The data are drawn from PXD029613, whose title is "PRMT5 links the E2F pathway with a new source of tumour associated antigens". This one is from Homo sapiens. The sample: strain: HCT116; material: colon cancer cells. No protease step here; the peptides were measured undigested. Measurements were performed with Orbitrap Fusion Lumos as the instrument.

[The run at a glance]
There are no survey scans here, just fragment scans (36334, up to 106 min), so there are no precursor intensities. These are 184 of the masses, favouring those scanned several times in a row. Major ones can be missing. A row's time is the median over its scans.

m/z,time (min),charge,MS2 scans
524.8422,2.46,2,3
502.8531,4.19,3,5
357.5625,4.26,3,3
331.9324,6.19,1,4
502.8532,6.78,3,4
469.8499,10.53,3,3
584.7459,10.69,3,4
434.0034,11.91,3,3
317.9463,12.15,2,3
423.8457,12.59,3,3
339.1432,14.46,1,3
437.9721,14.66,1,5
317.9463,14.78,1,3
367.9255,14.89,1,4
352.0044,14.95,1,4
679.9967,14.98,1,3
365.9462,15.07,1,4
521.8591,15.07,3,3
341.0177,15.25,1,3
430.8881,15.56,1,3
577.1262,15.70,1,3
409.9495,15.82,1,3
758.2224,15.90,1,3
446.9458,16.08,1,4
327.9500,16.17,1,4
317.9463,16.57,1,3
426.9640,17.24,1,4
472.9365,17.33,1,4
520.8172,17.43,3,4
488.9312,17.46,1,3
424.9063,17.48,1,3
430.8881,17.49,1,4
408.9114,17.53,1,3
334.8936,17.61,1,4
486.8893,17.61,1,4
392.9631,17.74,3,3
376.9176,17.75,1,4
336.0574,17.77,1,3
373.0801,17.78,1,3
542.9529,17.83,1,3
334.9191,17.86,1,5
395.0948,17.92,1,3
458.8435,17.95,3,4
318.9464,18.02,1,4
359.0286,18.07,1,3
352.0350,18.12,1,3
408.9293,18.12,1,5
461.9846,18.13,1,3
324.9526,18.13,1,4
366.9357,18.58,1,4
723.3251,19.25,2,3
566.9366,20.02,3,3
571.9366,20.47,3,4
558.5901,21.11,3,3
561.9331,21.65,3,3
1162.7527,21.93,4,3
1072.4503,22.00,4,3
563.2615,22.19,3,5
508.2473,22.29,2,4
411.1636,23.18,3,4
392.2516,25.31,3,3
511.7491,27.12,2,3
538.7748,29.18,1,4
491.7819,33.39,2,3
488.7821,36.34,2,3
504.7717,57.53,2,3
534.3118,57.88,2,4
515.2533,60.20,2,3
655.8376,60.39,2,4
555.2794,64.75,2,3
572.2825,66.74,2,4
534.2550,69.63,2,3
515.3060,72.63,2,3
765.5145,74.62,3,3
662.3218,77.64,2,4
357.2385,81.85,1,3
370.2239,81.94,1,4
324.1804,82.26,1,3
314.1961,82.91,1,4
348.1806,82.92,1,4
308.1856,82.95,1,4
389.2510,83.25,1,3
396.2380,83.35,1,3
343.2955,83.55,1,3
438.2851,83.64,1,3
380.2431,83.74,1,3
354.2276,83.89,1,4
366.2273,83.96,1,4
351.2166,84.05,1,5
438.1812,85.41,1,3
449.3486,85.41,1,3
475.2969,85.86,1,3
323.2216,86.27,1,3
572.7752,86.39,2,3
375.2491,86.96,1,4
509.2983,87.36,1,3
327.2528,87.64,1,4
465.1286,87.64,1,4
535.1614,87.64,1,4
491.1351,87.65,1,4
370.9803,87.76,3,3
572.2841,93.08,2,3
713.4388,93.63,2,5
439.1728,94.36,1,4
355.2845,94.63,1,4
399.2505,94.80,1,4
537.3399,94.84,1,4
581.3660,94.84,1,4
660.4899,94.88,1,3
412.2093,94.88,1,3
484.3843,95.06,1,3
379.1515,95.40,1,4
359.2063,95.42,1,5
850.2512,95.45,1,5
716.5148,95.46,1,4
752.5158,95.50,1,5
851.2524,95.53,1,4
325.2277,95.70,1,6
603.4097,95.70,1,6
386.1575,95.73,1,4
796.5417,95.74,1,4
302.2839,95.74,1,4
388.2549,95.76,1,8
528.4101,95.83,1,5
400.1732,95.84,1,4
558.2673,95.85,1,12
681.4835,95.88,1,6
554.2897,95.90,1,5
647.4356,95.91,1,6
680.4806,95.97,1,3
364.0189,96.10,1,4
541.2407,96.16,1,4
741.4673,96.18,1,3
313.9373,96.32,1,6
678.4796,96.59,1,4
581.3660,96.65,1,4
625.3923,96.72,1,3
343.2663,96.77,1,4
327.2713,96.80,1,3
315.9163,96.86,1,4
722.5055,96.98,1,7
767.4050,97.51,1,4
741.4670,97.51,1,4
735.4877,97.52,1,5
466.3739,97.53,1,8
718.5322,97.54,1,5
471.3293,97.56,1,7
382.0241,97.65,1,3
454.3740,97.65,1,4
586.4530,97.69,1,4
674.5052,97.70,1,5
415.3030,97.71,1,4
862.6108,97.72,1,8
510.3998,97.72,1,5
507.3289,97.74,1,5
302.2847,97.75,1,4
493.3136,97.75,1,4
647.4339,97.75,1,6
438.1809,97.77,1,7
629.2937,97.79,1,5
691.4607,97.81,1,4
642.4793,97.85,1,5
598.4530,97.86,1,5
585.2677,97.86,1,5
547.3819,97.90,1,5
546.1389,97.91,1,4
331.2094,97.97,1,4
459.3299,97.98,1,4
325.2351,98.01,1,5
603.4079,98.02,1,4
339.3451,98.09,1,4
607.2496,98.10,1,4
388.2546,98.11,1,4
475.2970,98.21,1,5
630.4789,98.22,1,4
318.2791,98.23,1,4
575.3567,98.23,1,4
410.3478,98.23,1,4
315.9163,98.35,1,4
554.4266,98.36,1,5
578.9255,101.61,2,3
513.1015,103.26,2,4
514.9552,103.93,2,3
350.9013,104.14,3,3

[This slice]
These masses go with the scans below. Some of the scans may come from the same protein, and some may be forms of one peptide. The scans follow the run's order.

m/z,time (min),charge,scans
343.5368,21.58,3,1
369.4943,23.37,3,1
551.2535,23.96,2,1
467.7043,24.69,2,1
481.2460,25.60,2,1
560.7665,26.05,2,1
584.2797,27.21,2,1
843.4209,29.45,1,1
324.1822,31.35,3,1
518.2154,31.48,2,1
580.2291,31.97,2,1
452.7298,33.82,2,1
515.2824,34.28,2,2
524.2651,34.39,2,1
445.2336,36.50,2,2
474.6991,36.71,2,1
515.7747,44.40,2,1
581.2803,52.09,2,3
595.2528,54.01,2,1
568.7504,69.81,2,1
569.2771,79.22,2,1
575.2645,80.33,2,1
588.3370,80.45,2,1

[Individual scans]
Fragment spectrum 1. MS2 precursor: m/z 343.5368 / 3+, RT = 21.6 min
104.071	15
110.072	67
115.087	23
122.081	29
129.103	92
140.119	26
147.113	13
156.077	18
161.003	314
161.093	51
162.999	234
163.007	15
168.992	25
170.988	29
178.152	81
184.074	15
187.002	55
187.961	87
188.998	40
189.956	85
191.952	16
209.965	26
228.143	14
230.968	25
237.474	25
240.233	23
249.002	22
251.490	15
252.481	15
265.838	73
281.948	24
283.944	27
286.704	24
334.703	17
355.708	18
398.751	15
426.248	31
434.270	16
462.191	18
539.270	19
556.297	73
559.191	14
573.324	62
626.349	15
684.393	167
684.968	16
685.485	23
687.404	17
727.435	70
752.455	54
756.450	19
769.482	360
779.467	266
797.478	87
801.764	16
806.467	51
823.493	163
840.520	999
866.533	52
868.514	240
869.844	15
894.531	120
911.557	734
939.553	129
First choice: RERNKLAAA
Match probability: 75%
Alternative assignments: RERNKIAAA, probability 20%
The I/L forms fit the peaks equally well.
Labelled peaks (first sequence): 161.093 -> y2, 426.248 -> b7-NH3 2+, 539.270 -> b4-NH3, 556.297 -> b4, 684.393 -> b5, 769.482 -> a6, 779.467 -> b6-H2O, 797.478 -> b6, 840.520 -> a7, 868.514 -> b7, 911.557 -> a8, 939.553 -> b8

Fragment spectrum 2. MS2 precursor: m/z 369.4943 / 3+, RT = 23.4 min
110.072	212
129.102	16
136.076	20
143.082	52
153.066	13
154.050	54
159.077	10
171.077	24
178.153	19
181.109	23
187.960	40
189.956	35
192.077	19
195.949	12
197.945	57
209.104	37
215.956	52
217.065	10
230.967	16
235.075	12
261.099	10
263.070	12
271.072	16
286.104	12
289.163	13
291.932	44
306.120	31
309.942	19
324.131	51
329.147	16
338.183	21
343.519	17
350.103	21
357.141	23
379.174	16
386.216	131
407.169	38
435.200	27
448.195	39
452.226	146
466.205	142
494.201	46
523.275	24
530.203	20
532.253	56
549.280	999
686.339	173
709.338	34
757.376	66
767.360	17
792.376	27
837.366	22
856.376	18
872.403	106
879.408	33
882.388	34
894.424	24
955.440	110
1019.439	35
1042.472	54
First choice: SM(ox)DAHPNRY
Match probability: 99%
Labelled peaks: 110.072 -> imm H, 136.076 -> imm Y, 171.077 -> b2-CH4SO, 181.109 -> internal AH-CO, 209.104 -> internal AH, 217.065 -> b2-H2O, 235.075 -> b2, 263.070 -> internal M(ox)D, 286.104 -> b3-CH4SO, 324.131 -> internal DAH, 338.183 -> y2, 350.103 -> b3, 357.141 -> b4-CH4SO, 435.200 -> y3-NH3, 452.226 -> y3, 494.201 -> b5-CH4SO, 532.253 -> y4-NH3, 549.280 -> y4, 686.339 -> y5, 757.376 -> y6, 872.403 -> y7, 955.440 -> y8-CH4SO, 1019.439 -> y8

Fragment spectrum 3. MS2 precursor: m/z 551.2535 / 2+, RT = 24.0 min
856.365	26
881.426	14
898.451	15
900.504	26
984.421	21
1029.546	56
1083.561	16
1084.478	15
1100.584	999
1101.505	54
First choice: KMQEHSDQV
Match probability: 90%
Labelled peaks: 856.365 -> b7, 984.421 -> b8, 1101.505 -> prec

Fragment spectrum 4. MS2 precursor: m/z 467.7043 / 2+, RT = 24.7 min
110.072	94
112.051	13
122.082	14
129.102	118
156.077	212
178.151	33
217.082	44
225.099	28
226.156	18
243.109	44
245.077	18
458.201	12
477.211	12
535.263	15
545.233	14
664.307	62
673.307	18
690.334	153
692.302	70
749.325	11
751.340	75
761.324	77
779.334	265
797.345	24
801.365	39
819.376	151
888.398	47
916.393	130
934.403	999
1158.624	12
First choice: DEGRSFSH
Match probability: 99%
Labelled peaks: 110.072 -> imm H, 156.077 -> y1, 217.082 -> a2, 225.099 -> y2-H2O, 243.109 -> y2, 245.077 -> b2, 458.201 -> b4, 477.211 -> y4, 545.233 -> b5, 664.307 -> a6, 673.307 -> y6-NH3, 690.334 -> y6, 692.302 -> b6, 751.340 -> a7, 761.324 -> b7-H2O, 779.334 -> b7, 801.365 -> y7-H2O, 819.376 -> y7, 934.403 -> prec

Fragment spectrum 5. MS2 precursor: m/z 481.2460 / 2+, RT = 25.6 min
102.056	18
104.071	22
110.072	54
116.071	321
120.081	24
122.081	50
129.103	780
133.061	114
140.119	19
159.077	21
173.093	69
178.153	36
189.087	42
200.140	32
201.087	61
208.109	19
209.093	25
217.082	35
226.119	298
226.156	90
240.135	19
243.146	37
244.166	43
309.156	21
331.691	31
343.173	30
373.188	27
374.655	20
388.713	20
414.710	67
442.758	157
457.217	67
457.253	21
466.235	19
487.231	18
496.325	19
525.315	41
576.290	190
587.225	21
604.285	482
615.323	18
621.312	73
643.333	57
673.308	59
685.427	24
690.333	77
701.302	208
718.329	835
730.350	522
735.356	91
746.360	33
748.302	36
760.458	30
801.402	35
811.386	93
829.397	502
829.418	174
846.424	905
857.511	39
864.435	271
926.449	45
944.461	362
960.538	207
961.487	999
First choice: GERGGFNKP
Match probability: 98%
Labelled peaks: 102.056 -> imm E, 116.071 -> y1, 120.081 -> imm F, 159.077 -> a2, 226.156 -> y2-H2O, 244.166 -> y2, 343.173 -> b3, 414.710 -> b8-H2O 2+, 457.217 -> b5, 576.290 -> a6, 604.285 -> b6, 690.333 -> a7, 701.302 -> b7-NH3, 718.329 -> b7, 829.397 -> b8-NH3, 846.424 -> b8, 961.487 -> prec

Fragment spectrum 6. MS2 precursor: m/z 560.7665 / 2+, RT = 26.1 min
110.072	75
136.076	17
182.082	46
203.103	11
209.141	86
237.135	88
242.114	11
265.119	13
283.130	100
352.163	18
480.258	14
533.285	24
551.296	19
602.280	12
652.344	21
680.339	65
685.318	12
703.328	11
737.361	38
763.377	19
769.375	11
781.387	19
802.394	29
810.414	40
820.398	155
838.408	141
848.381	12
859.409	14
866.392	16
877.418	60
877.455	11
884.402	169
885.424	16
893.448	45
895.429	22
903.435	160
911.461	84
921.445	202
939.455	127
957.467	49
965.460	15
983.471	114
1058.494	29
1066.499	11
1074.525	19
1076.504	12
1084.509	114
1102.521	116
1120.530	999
First choice: HVDKAEGTTY
Match probability: 99%
Labelled peaks: 110.072 -> imm H, 136.076 -> imm Y, 182.082 -> y1, 203.103 -> internal TT, 209.141 -> a2, 237.135 -> b2, 265.119 -> y2-H2O, 283.130 -> y2, 352.163 -> b3, 480.258 -> b4, 533.285 -> b5-H2O, 551.296 -> b5, 652.344 -> a6, 680.339 -> b6, 737.361 -> b7, 769.375 -> y7, 810.414 -> a8, 820.398 -> b8-H2O, 838.408 -> b8, 866.392 -> y8-H2O, 884.402 -> y8, 911.461 -> a9, 921.445 -> b9-H2O, 939.455 -> b9, 965.460 -> y9-H2O, 983.471 -> y9, 1120.530 -> prec

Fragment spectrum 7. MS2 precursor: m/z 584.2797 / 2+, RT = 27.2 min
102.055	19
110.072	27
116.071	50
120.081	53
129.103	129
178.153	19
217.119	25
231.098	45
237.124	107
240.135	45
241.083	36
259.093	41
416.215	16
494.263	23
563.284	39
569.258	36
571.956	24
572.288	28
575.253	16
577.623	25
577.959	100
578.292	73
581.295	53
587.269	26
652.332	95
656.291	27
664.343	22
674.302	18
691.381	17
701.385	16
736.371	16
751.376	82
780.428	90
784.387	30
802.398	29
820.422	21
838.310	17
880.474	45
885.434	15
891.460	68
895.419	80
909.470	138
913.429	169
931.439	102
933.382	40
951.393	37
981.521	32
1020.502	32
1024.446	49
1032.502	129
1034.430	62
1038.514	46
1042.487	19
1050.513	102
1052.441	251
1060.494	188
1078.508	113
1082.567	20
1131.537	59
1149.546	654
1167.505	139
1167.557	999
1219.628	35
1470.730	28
First choice: EEEKASKEFA
Match probability: 99%
Labelled peaks: 102.055 -> a1, 120.081 -> imm F, 231.098 -> a2, 237.124 -> y2, 241.083 -> b2-H2O, 259.093 -> b2, 416.215 -> internal EKAS, 494.263 -> y4, 563.284 -> y5-H2O, 569.258 -> b5-H2O, 581.295 -> y5, 587.269 -> b5, 652.332 -> y6, 656.291 -> b6-H2O, 674.302 -> b6, 780.428 -> y7, 784.387 -> b7-H2O, 802.398 -> b7, 891.460 -> y8-H2O, 909.470 -> y8, 913.429 -> b8-H2O, 931.439 -> b8, 1020.502 -> y9-H2O, 1038.514 -> y9, 1050.513 -> a9, 1060.494 -> b9-H2O, 1078.508 -> b9, 1167.557 -> prec

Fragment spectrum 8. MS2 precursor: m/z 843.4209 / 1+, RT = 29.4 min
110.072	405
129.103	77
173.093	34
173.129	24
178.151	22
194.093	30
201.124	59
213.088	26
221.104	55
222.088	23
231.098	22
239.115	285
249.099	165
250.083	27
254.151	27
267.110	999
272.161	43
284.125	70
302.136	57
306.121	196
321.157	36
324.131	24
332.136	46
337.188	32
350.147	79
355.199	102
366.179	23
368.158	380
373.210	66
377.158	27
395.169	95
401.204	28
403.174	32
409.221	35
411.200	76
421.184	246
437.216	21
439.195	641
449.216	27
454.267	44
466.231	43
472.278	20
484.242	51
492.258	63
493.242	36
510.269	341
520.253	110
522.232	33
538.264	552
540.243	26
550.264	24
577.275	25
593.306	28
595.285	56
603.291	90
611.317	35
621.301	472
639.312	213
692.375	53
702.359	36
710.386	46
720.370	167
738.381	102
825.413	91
First choice: HETAVTVS
Match probability: 99%
Labelled peaks: 110.072 -> imm H, 173.093 -> internal TA, 173.129 -> internal VT-CO, 201.124 -> internal VT, 213.088 -> internal ET-H2O, 231.098 -> internal ET, 239.115 -> a2, 254.151 -> internal TAV-H2O, 267.110 -> b2, 272.161 -> internal TAV, 284.125 -> internal ETA-H2O, 302.136 -> internal ETA, 368.158 -> b3, 373.210 -> internal TAVT, 401.204 -> internal ETAV, 411.200 -> a4, 421.184 -> b4-H2O, 439.195 -> b4, 510.269 -> a5, 520.253 -> b5-H2O, 538.264 -> b5, 611.317 -> a6, 621.301 -> b6-H2O, 639.312 -> b6, 710.386 -> a7, 720.370 -> b7-H2O, 738.381 -> b7, 825.413 -> prec-H2O

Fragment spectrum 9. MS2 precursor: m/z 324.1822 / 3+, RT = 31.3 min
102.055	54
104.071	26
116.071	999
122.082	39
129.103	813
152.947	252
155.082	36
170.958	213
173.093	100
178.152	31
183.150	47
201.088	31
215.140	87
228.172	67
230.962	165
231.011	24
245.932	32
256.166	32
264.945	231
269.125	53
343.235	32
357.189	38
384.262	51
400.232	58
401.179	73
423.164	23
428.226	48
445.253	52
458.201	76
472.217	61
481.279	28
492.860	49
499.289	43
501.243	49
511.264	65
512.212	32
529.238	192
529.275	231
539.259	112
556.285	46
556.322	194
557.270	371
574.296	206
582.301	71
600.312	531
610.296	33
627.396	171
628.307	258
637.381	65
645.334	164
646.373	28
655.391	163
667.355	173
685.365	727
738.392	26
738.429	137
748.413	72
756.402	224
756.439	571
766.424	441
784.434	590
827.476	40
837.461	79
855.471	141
First choice: AERDGVKVP
Match probability: 99%
Labelled peaks: 102.055 -> imm E, 116.071 -> y1, 173.093 -> a2, 201.088 -> b2, 215.140 -> y2, 343.235 -> y3, 357.189 -> b3, 384.262 -> internal GVKV, 401.179 -> internal ERD, 428.226 -> internal RDGV, 458.201 -> internal ERDG, 472.217 -> b4, 501.243 -> a5, 512.212 -> b5-NH3, 529.238 -> b5, 600.312 -> a6, 610.296 -> b6-H2O, 628.307 -> b6, 738.392 -> b7-H2O, 756.402 -> b7, 827.476 -> a8, 837.461 -> b8-H2O, 855.471 -> b8

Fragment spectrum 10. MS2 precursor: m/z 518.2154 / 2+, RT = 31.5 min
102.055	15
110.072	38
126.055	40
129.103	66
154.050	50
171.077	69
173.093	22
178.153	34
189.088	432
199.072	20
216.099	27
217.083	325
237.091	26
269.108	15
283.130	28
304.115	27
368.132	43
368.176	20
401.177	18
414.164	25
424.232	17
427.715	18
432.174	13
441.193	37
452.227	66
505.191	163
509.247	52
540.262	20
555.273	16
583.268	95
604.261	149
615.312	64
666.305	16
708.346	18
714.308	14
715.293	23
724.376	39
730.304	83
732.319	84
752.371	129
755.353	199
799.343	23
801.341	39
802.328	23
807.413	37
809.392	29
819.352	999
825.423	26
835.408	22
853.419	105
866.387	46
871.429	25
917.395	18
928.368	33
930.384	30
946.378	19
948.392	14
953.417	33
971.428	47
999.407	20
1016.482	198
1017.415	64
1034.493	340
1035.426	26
First choice: SESQVHMM(ox)A
Match probability: 98%
Labelled peaks: 102.055 -> imm E, 110.072 -> imm H, 173.093 -> y2-CH4SO, 189.088 -> a2, 199.072 -> b2-H2O, 216.099 -> internal SQ, 217.083 -> b2, 237.091 -> y2, 269.108 -> internal HM, 304.115 -> b3, 368.132 -> y3, 368.176 -> internal VHM, 401.177 -> y7-H2O 2+, 414.164 -> b4-H2O, 432.174 -> b4, 441.193 -> y4-CH4SO, 452.227 -> internal SQVH, 505.191 -> y4, 540.262 -> y5-CH4SO, 604.261 -> y5, 715.293 -> y6-NH3, 732.319 -> y6, 755.353 -> y7-CH4SO, 799.343 -> b7, 801.341 -> y7-H2O, 802.328 -> y7-NH3, 819.352 -> y7, 928.368 -> b8-H2O, 930.384 -> y8-H2O, 946.378 -> b8, 948.392 -> y8, 1035.426 -> prec

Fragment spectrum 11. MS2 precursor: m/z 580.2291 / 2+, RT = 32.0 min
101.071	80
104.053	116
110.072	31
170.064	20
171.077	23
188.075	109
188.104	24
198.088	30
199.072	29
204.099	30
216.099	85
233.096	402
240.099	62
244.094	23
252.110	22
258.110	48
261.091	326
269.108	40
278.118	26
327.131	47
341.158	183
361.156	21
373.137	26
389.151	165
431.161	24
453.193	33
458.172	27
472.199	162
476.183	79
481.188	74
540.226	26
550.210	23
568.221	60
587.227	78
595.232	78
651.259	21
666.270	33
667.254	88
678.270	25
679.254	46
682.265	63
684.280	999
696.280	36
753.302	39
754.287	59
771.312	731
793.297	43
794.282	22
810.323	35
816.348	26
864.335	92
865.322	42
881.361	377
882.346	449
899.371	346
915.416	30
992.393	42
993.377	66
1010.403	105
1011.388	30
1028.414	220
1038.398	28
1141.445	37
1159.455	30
First choice: MEQSPDMHNA
Match probability: 99%
Labelled peaks: 101.071 -> imm Q, 104.053 -> imm M, 110.072 -> imm H, 188.104 -> internal QS-CO, 198.088 -> internal QS-H2O, 204.099 -> y2, 216.099 -> internal QS, 233.096 -> a2, 240.099 -> internal EQ-H2O, 252.110 -> internal HN, 258.110 -> internal EQ, 261.091 -> b2, 269.108 -> internal MH, 341.158 -> y3, 361.156 -> a3, 389.151 -> b3, 431.161 -> internal SPDM, 458.172 -> b4-H2O, 472.199 -> y4, 476.183 -> b4, 481.188 -> internal PDMH, 587.227 -> y5, 595.232 -> internal PDMHN, 666.270 -> y6-H2O, 667.254 -> y6-NH3, 684.280 -> y6, 753.302 -> y7-H2O, 754.287 -> y7-NH3, 771.312 -> y7, 881.361 -> y8-H2O, 882.346 -> y8-NH3, 899.371 -> y8, 1010.403 -> y9-H2O, 1011.388 -> y9-NH3, 1028.414 -> y9, 1159.455 -> prec

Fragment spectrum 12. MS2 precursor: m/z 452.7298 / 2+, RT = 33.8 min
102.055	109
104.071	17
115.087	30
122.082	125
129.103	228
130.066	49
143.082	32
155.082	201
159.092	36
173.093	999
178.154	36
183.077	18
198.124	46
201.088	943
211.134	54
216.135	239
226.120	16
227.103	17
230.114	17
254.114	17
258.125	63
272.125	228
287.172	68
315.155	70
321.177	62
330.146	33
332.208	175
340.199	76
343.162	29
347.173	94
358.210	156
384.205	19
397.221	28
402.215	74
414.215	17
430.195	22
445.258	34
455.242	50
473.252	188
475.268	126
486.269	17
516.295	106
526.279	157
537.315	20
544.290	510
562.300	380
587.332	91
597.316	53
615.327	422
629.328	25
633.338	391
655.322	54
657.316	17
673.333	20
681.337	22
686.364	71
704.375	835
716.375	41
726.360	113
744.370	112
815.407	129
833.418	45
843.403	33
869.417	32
First choice: AEAASKWAA
Match probability: 99%
Labelled peaks: 102.055 -> imm E, 143.082 -> y2-H2O, 159.092 -> imm W, 173.093 -> a2, 183.077 -> b2-H2O, 198.124 -> internal SK-H2O, 201.088 -> b2, 216.135 -> internal SK, 230.114 -> internal AAS, 254.114 -> b3-H2O, 258.125 -> internal WA, 272.125 -> b3, 287.172 -> internal ASK, 343.162 -> b4, 347.173 -> y3, 358.210 -> internal AASK, 384.205 -> internal SKW-H2O, 402.215 -> internal SKW, 430.195 -> b5, 473.252 -> internal ASKW, 475.268 -> y4, 544.290 -> y5-H2O, 562.300 -> y5, 615.327 -> y6-H2O, 633.338 -> y6, 686.364 -> y7-H2O, 704.375 -> y7, 716.375 -> a7, 726.360 -> b7-H2O, 744.370 -> b7, 815.407 -> b8, 833.418 -> y8

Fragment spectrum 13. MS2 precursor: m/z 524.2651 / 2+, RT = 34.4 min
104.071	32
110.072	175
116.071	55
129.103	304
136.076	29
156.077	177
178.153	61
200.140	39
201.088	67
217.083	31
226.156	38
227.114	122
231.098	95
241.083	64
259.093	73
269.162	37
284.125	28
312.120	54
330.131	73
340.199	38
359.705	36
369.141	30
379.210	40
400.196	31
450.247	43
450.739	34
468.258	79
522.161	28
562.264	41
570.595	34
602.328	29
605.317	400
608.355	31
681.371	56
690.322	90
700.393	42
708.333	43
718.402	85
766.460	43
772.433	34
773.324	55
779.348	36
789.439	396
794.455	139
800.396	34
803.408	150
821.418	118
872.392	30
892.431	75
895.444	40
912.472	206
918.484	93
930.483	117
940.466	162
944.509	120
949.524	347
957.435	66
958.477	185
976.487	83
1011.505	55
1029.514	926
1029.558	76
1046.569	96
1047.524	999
First choice: EEALHQLHA
Match probability: 99%
Labelled peaks: 110.072 -> imm H, 227.114 -> y2, 231.098 -> a2, 241.083 -> b2-H2O, 259.093 -> b2, 312.120 -> b3-H2O, 330.131 -> b3, 340.199 -> y3, 359.705 -> y6 2+, 379.210 -> internal LHQ, 450.247 -> y4-H2O, 450.739 -> y8-H2O 2+, 468.258 -> y4, 562.264 -> b5-H2O, 605.317 -> y5, 690.322 -> b6-H2O, 708.333 -> b6, 718.402 -> y6, 789.439 -> y7, 803.408 -> b7-H2O, 821.418 -> b7, 918.484 -> y8, 930.483 -> a8, 940.466 -> b8-H2O, 958.477 -> b8, 1047.524 -> prec

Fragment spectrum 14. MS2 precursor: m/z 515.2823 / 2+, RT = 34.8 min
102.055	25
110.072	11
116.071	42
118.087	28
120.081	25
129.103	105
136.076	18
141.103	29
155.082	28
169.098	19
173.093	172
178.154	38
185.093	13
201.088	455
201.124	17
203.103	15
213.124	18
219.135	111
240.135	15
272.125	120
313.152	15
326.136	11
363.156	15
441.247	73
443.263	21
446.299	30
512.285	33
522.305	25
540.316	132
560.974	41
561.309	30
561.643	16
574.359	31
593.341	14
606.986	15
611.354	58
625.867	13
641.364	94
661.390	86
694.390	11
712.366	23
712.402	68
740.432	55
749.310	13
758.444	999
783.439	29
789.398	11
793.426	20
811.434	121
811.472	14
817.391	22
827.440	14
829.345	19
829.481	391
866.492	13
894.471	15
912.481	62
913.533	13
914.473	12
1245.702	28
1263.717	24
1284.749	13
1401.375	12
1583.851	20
First choice: AEAPSQKVTV
Match probability: 99%
Labelled peaks: 102.055 -> imm E, 118.087 -> y1, 141.103 -> internal AP-CO, 169.098 -> internal AP, 173.093 -> a2, 185.093 -> internal PS, 201.088 -> b2, 201.124 -> y2-H2O, 219.135 -> y2, 272.125 -> b3, 313.152 -> internal PSQ, 441.247 -> internal PSQK, 443.263 -> internal SQKV, 446.299 -> y4, 540.316 -> internal PSQKV, 574.359 -> y5, 641.364 -> internal PSQKVT, 661.390 -> y6, 712.366 -> b7, 740.432 -> y7-H2O, 758.444 -> y7, 783.439 -> a8, 793.426 -> b8-H2O, 811.434 -> b8, 811.472 -> y8-H2O, 829.481 -> y8, 894.471 -> b9-H2O, 912.481 -> b9

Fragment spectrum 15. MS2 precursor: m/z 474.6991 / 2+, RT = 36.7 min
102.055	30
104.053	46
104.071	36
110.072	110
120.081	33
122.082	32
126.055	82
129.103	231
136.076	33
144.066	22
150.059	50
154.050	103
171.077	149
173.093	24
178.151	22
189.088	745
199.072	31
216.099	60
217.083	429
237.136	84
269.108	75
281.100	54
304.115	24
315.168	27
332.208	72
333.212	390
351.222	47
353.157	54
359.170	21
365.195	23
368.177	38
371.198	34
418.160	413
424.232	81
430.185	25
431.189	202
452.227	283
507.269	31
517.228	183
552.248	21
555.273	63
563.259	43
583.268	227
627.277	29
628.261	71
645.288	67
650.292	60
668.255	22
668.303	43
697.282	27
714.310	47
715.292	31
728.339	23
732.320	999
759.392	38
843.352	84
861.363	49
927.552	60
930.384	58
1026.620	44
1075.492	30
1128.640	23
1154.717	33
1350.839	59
Compared with scan 10, the neutral mass is about 87.03 Da lighter. The peaks in common include that scan's b2 and b3. Shifted by that mass: scan 10's y2 to 150.059 (y1 here), y3 to 281.100 (y2 here), y4 to 418.160 (y3 here), y5 to 517.228 (y4 here), y6 to 645.288 (y5 here).
First choice: SESQVHMM
Match probability: 99%
Labelled peaks: 102.055 -> imm E, 104.053 -> imm M, 110.072 -> imm H, 150.059 -> y1, 189.088 -> a2, 199.072 -> b2-H2O, 216.099 -> internal SQ, 217.083 -> b2, 237.136 -> internal VH, 269.108 -> internal HM, 281.100 -> y2, 304.115 -> b3, 315.168 -> internal SQV, 365.195 -> internal QVH, 368.177 -> internal VHM, 418.160 -> y3, 431.189 -> y7 2+, 452.227 -> internal SQVH, 517.228 -> y4, 628.261 -> y5-NH3, 645.288 -> y5, 650.292 -> b6-H2O, 668.303 -> b6, 714.310 -> y6-H2O, 715.292 -> y6-NH3, 732.320 -> y6, 843.352 -> y7-H2O, 861.363 -> y7

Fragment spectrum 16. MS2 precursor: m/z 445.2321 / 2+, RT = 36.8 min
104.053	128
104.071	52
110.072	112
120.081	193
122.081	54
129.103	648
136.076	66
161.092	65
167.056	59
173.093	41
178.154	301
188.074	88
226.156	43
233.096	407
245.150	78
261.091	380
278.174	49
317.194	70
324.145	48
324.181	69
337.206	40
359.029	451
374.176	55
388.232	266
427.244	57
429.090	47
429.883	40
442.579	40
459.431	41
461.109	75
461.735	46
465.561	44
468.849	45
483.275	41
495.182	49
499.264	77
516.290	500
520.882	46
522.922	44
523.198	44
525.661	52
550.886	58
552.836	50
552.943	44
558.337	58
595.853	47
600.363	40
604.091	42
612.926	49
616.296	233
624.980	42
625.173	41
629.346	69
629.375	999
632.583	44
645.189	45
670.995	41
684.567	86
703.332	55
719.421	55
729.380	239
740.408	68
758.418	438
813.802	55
First choice: MELQAARA
Match probability: 99%
Labelled peaks: 104.053 -> imm M, 233.096 -> a2, 261.091 -> b2, 317.194 -> y3, 374.176 -> b3, 388.232 -> y4, 427.244 -> internal QAAR, 499.264 -> y5-NH3, 516.290 -> y5, 629.375 -> y6, 740.408 -> y7-H2O, 758.418 -> y7

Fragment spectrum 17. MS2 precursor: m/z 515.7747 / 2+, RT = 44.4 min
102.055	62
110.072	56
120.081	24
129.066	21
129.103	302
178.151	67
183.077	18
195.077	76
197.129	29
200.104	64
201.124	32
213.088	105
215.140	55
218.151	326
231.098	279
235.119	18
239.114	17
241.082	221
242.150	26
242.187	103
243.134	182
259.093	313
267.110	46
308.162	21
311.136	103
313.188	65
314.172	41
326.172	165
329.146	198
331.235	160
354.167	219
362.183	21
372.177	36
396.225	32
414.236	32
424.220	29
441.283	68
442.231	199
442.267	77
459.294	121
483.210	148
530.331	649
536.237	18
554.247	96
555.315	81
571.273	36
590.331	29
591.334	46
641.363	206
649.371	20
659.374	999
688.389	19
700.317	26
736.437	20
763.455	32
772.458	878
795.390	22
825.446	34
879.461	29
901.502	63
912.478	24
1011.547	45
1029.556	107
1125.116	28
First choice: EEIEAQIKA
Match probability: 99%
Labelled peaks: 102.055 -> a1, 200.104 -> internal AQ, 201.124 -> y2-NH3, 215.140 -> internal EI-CO, 218.151 -> y2, 231.098 -> a2, 241.082 -> b2-H2O, 242.150 -> internal QI, 242.187 -> internal IK, 243.134 -> internal EI, 259.093 -> b2, 311.136 -> internal EAQ-H2O, 313.188 -> internal AQI, 314.172 -> internal IEA, 329.146 -> internal EAQ, 331.235 -> y3, 354.167 -> b3-H2O, 372.177 -> b3, 441.283 -> y4-H2O, 442.231 -> internal IEAQ, 442.267 -> y4-NH3, 459.294 -> y4, 483.210 -> b4-H2O, 530.331 -> y5, 554.247 -> b5-H2O, 641.363 -> y6-H2O, 659.374 -> y6, 700.317 -> b6, 772.458 -> y7, 795.390 -> b7-H2O, 901.502 -> y8

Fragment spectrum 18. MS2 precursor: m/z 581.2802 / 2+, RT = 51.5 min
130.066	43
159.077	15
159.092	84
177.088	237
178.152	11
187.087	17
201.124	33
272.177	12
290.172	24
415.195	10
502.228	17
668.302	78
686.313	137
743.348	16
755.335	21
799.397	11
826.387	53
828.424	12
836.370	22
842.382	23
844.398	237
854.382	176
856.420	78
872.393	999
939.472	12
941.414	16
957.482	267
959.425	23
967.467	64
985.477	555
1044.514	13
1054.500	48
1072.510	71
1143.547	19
First choice: EERSPSWISA
Match probability: 99%
Labelled peaks: 159.077 -> y2-H2O, 159.092 -> imm W, 177.088 -> y2, 201.124 -> internal IS, 290.172 -> y3, 415.195 -> b3, 502.228 -> b4, 668.302 -> b6-H2O, 686.313 -> b6, 844.398 -> a7, 854.382 -> b7-H2O, 872.393 -> b7, 957.482 -> a8, 967.467 -> b8-H2O, 985.477 -> b8, 1044.514 -> a9, 1054.500 -> b9-H2O, 1072.510 -> b9

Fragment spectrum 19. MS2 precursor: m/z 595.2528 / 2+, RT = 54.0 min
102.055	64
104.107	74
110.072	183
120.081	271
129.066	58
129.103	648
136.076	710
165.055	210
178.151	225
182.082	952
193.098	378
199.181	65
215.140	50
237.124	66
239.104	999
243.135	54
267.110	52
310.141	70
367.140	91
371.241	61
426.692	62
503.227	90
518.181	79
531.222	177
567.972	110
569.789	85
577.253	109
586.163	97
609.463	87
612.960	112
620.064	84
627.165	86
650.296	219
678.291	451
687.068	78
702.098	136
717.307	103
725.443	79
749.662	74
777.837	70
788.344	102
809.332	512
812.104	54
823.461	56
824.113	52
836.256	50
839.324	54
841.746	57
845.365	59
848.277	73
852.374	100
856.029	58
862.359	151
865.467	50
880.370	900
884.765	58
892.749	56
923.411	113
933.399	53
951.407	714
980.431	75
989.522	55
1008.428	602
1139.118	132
First choice: YTEHFMAAGY
Match probability: 99%
Labelled peaks: 102.055 -> imm E, 110.072 -> imm H, 120.081 -> imm F, 129.066 -> internal AG, 136.076 -> imm Y, 182.082 -> y1, 237.124 -> a2, 239.104 -> y2, 267.110 -> internal EH, 310.141 -> y3, 503.227 -> a4, 531.222 -> b4, 650.296 -> a5, 678.291 -> b5, 809.332 -> b6, 852.374 -> a7, 862.359 -> b7-H2O, 880.370 -> b7, 923.411 -> a8, 933.399 -> b8-H2O, 951.407 -> b8, 980.431 -> a9, 1008.428 -> b9

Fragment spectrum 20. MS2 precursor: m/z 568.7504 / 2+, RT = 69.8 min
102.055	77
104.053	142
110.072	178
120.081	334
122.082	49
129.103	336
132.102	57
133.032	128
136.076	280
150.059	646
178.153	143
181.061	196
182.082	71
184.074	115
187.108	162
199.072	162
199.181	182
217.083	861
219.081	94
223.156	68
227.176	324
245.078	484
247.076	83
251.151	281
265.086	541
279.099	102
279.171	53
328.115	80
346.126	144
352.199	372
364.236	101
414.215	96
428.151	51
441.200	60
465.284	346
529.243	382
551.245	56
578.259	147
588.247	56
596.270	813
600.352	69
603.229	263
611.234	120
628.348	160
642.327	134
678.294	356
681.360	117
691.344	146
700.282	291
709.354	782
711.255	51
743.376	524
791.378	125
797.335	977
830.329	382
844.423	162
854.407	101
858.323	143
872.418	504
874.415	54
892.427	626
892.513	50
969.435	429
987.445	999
First choice: DETIHIYDM
Match probability: 99%
Labelled peaks: 102.055 -> imm E, 104.053 -> imm M, 110.072 -> imm H, 136.076 -> imm Y, 150.059 -> y1, 217.083 -> a2, 223.156 -> internal IH-CO, 245.078 -> b2, 247.076 -> y2-H2O, 251.151 -> internal IH, 265.086 -> y2, 279.099 -> internal YD, 328.115 -> b3-H2O, 346.126 -> b3, 352.199 -> internal TIH, 364.236 -> internal IHI, 414.215 -> internal HIY, 428.151 -> y3, 441.200 -> b4-H2O, 465.284 -> internal TIHI, 529.243 -> internal HIYD, 578.259 -> b5-H2O, 596.270 -> b5, 678.294 -> y5, 681.360 -> a6, 691.344 -> b6-H2O, 709.354 -> b6, 791.378 -> y6, 844.423 -> a7, 854.407 -> b7-H2O, 872.418 -> b7, 874.415 -> y7-H2O, 892.427 -> y7, 969.435 -> b8-H2O, 987.445 -> b8

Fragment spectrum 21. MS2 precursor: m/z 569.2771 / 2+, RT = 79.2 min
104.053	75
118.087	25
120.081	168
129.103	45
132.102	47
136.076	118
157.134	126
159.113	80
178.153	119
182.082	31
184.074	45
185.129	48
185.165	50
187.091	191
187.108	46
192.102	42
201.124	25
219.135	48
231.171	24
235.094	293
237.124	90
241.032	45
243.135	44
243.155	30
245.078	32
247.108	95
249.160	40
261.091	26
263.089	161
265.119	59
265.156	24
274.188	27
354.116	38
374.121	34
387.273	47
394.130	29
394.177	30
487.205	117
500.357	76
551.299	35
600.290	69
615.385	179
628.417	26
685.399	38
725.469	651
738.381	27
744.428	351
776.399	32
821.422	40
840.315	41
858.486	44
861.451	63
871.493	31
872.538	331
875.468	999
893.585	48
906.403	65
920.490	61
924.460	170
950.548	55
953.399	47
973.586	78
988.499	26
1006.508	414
First choice: MMMEDILRV
Match probability: 99%
Labelled peaks: 104.053 -> imm M, 118.087 -> y1, 235.094 -> a2, 245.078 -> b2-H2O, 261.091 -> internal ME, 263.089 -> b2, 274.188 -> y2, 387.273 -> y3, 394.130 -> b3, 500.357 -> y4, 615.385 -> y5, 744.428 -> y6, 875.468 -> y7, 988.499 -> y8-H2O, 1006.508 -> y8

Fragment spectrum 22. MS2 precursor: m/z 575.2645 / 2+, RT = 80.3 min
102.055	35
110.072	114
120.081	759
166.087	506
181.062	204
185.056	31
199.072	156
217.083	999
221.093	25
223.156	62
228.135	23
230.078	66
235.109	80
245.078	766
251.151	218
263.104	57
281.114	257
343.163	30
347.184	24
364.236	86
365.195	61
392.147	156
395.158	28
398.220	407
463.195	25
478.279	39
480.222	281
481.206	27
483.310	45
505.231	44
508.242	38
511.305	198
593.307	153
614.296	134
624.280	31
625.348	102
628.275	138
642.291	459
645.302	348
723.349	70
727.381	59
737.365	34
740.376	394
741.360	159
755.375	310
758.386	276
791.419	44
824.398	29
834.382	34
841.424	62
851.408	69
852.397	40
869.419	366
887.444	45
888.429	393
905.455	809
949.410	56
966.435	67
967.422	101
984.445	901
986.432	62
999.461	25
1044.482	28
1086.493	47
First choice: DEFLHINDF
Match probability: 99%
Labelled peaks: 102.055 -> imm E, 110.072 -> imm H, 120.081 -> imm F, 166.087 -> y1, 217.083 -> a2, 223.156 -> internal LH-CO, 228.135 -> internal IN, 230.078 -> internal ND, 245.078 -> b2, 251.151 -> internal LH, 263.104 -> y2-H2O, 281.114 -> y2, 343.163 -> internal IND, 364.236 -> internal LHI, 365.195 -> internal HIN, 392.147 -> b3, 395.158 -> y3, 398.220 -> internal FLH, 478.279 -> internal LHIN, 480.222 -> internal HIND, 505.231 -> b4, 508.242 -> y4, 511.305 -> internal FLHI, 614.296 -> a5, 624.280 -> b5-H2O, 628.275 -> y5-NH3, 642.291 -> b5, 645.302 -> y5, 727.381 -> a6, 737.365 -> b6-H2O, 740.376 -> y6-H2O, 741.360 -> y6-NH3, 755.375 -> b6, 758.386 -> y6, 841.424 -> a7, 851.408 -> b7-H2O, 852.397 -> b7-NH3, 869.419 -> b7, 887.444 -> y7-H2O, 888.429 -> y7-NH3, 905.455 -> y7, 966.435 -> b8-H2O, 967.422 -> b8-NH3, 984.445 -> b8

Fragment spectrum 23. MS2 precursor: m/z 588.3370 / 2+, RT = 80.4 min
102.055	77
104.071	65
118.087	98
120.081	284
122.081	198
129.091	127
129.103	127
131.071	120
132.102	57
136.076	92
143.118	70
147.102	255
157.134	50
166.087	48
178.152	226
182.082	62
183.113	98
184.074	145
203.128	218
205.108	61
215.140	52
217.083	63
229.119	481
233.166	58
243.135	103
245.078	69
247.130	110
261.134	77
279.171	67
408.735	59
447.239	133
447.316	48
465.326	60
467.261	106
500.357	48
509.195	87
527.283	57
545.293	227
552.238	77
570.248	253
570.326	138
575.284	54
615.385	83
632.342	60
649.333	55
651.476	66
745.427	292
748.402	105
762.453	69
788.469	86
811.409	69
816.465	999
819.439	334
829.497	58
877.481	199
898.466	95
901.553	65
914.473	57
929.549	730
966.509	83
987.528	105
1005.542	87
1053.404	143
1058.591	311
First choice: KLADFGLAIEV
Match probability: 99%
Labelled peaks: 102.055 -> imm E, 118.087 -> y1, 120.081 -> imm F, 229.119 -> y2-H2O, 247.130 -> y2, 408.735 -> b8 2+, 632.342 -> b6, 745.427 -> b7, 788.469 -> a8, 816.465 -> b8, 901.553 -> a9, 929.549 -> b9, 1058.591 -> b10
Further peaks fit a co-eluting peptide: GLQDFDLLRV/2 at m/z 588.32, with 500.357 -> y4, 615.385 -> y5, 762.453 -> y6, 877.481 -> y7, 1005.542 -> y8

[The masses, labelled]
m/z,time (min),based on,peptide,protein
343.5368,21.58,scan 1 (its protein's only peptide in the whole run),RERNKLAAA (I or L uncertain),FOSL2 (or a close relative) (rests on one peptide)
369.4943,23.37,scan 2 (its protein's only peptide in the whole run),SM(ox)DAHPNRY,AGO2 (rests on one peptide)
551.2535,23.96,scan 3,KMQEHSDQV,MCM7
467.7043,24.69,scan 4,DEGRSFSH,PPHLN1
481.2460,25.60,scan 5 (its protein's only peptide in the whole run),GERGGFNKP,EWSR1 (rests on one peptide)
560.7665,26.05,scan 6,HVDKAEGTTY,AP3D1
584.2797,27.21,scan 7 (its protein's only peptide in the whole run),EEEKASKEFA,WBP4 (rests on one peptide)
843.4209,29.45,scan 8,HETAVTVS,AKAP12
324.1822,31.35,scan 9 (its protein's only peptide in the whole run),AERDGVKVP,CDC34 (rests on one peptide)
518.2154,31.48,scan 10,SESQVHMM(ox)A,AKAP12
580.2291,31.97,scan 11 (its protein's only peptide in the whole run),MEQSPDMHNA,SOX11 (or a close relative) (rests on one peptide)
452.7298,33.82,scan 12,AEAASKWAA,PPHLN1
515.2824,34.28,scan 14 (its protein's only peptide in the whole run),AEAPSQKVTV,XRCC1 (rests on one peptide)
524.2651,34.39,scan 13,EEALHQLHA,PSMD9
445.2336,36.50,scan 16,MELQAARA,EPHA2
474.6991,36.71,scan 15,SESQVHMM,AKAP12
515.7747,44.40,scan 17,EEIEAQIKA,PSMD9
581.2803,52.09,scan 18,EERSPSWISA,AKAP12
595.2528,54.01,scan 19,YTEHFMAAGY,EPHA2
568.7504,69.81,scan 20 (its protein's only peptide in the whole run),DETIHIYDM,PAK1IP1 (rests on one peptide)
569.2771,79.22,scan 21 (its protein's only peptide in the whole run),MMMEDILRV,EPHB2 (rests on one peptide)
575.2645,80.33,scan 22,DEFLHINDF,EIF4G3
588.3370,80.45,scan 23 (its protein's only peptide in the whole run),KLADFGLAIEV,CAMK2B (or a close relative) (rests on one peptide)

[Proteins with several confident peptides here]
- Scans 4 and 12: 2 peptides of Periphilin-1 (PPHLN1, Q8NEY8). These scans cover residues 62-69 and 230-238 of its 458 residues.
- Scans 8, 10, 15 and 18: 4 peptides of A-kinase anchor protein 12 (AKAP12, Q02952). These scans cover residues 885-893, 907-916 and 1360-1367 of its 1782 residues.
- Scans 13 and 17: 2 peptides of 26S proteasome non-ATPase regulatory subunit 9 (PSMD9, O00233). These scans cover residues 31-39 and 94-102 of its 223 residues.
- Scans 16 and 19: 2 peptides of Ephrin type-A receptor 2 (EPHA2, P29317). These scans cover residues 1-8 and 921-930 of its 976 residues.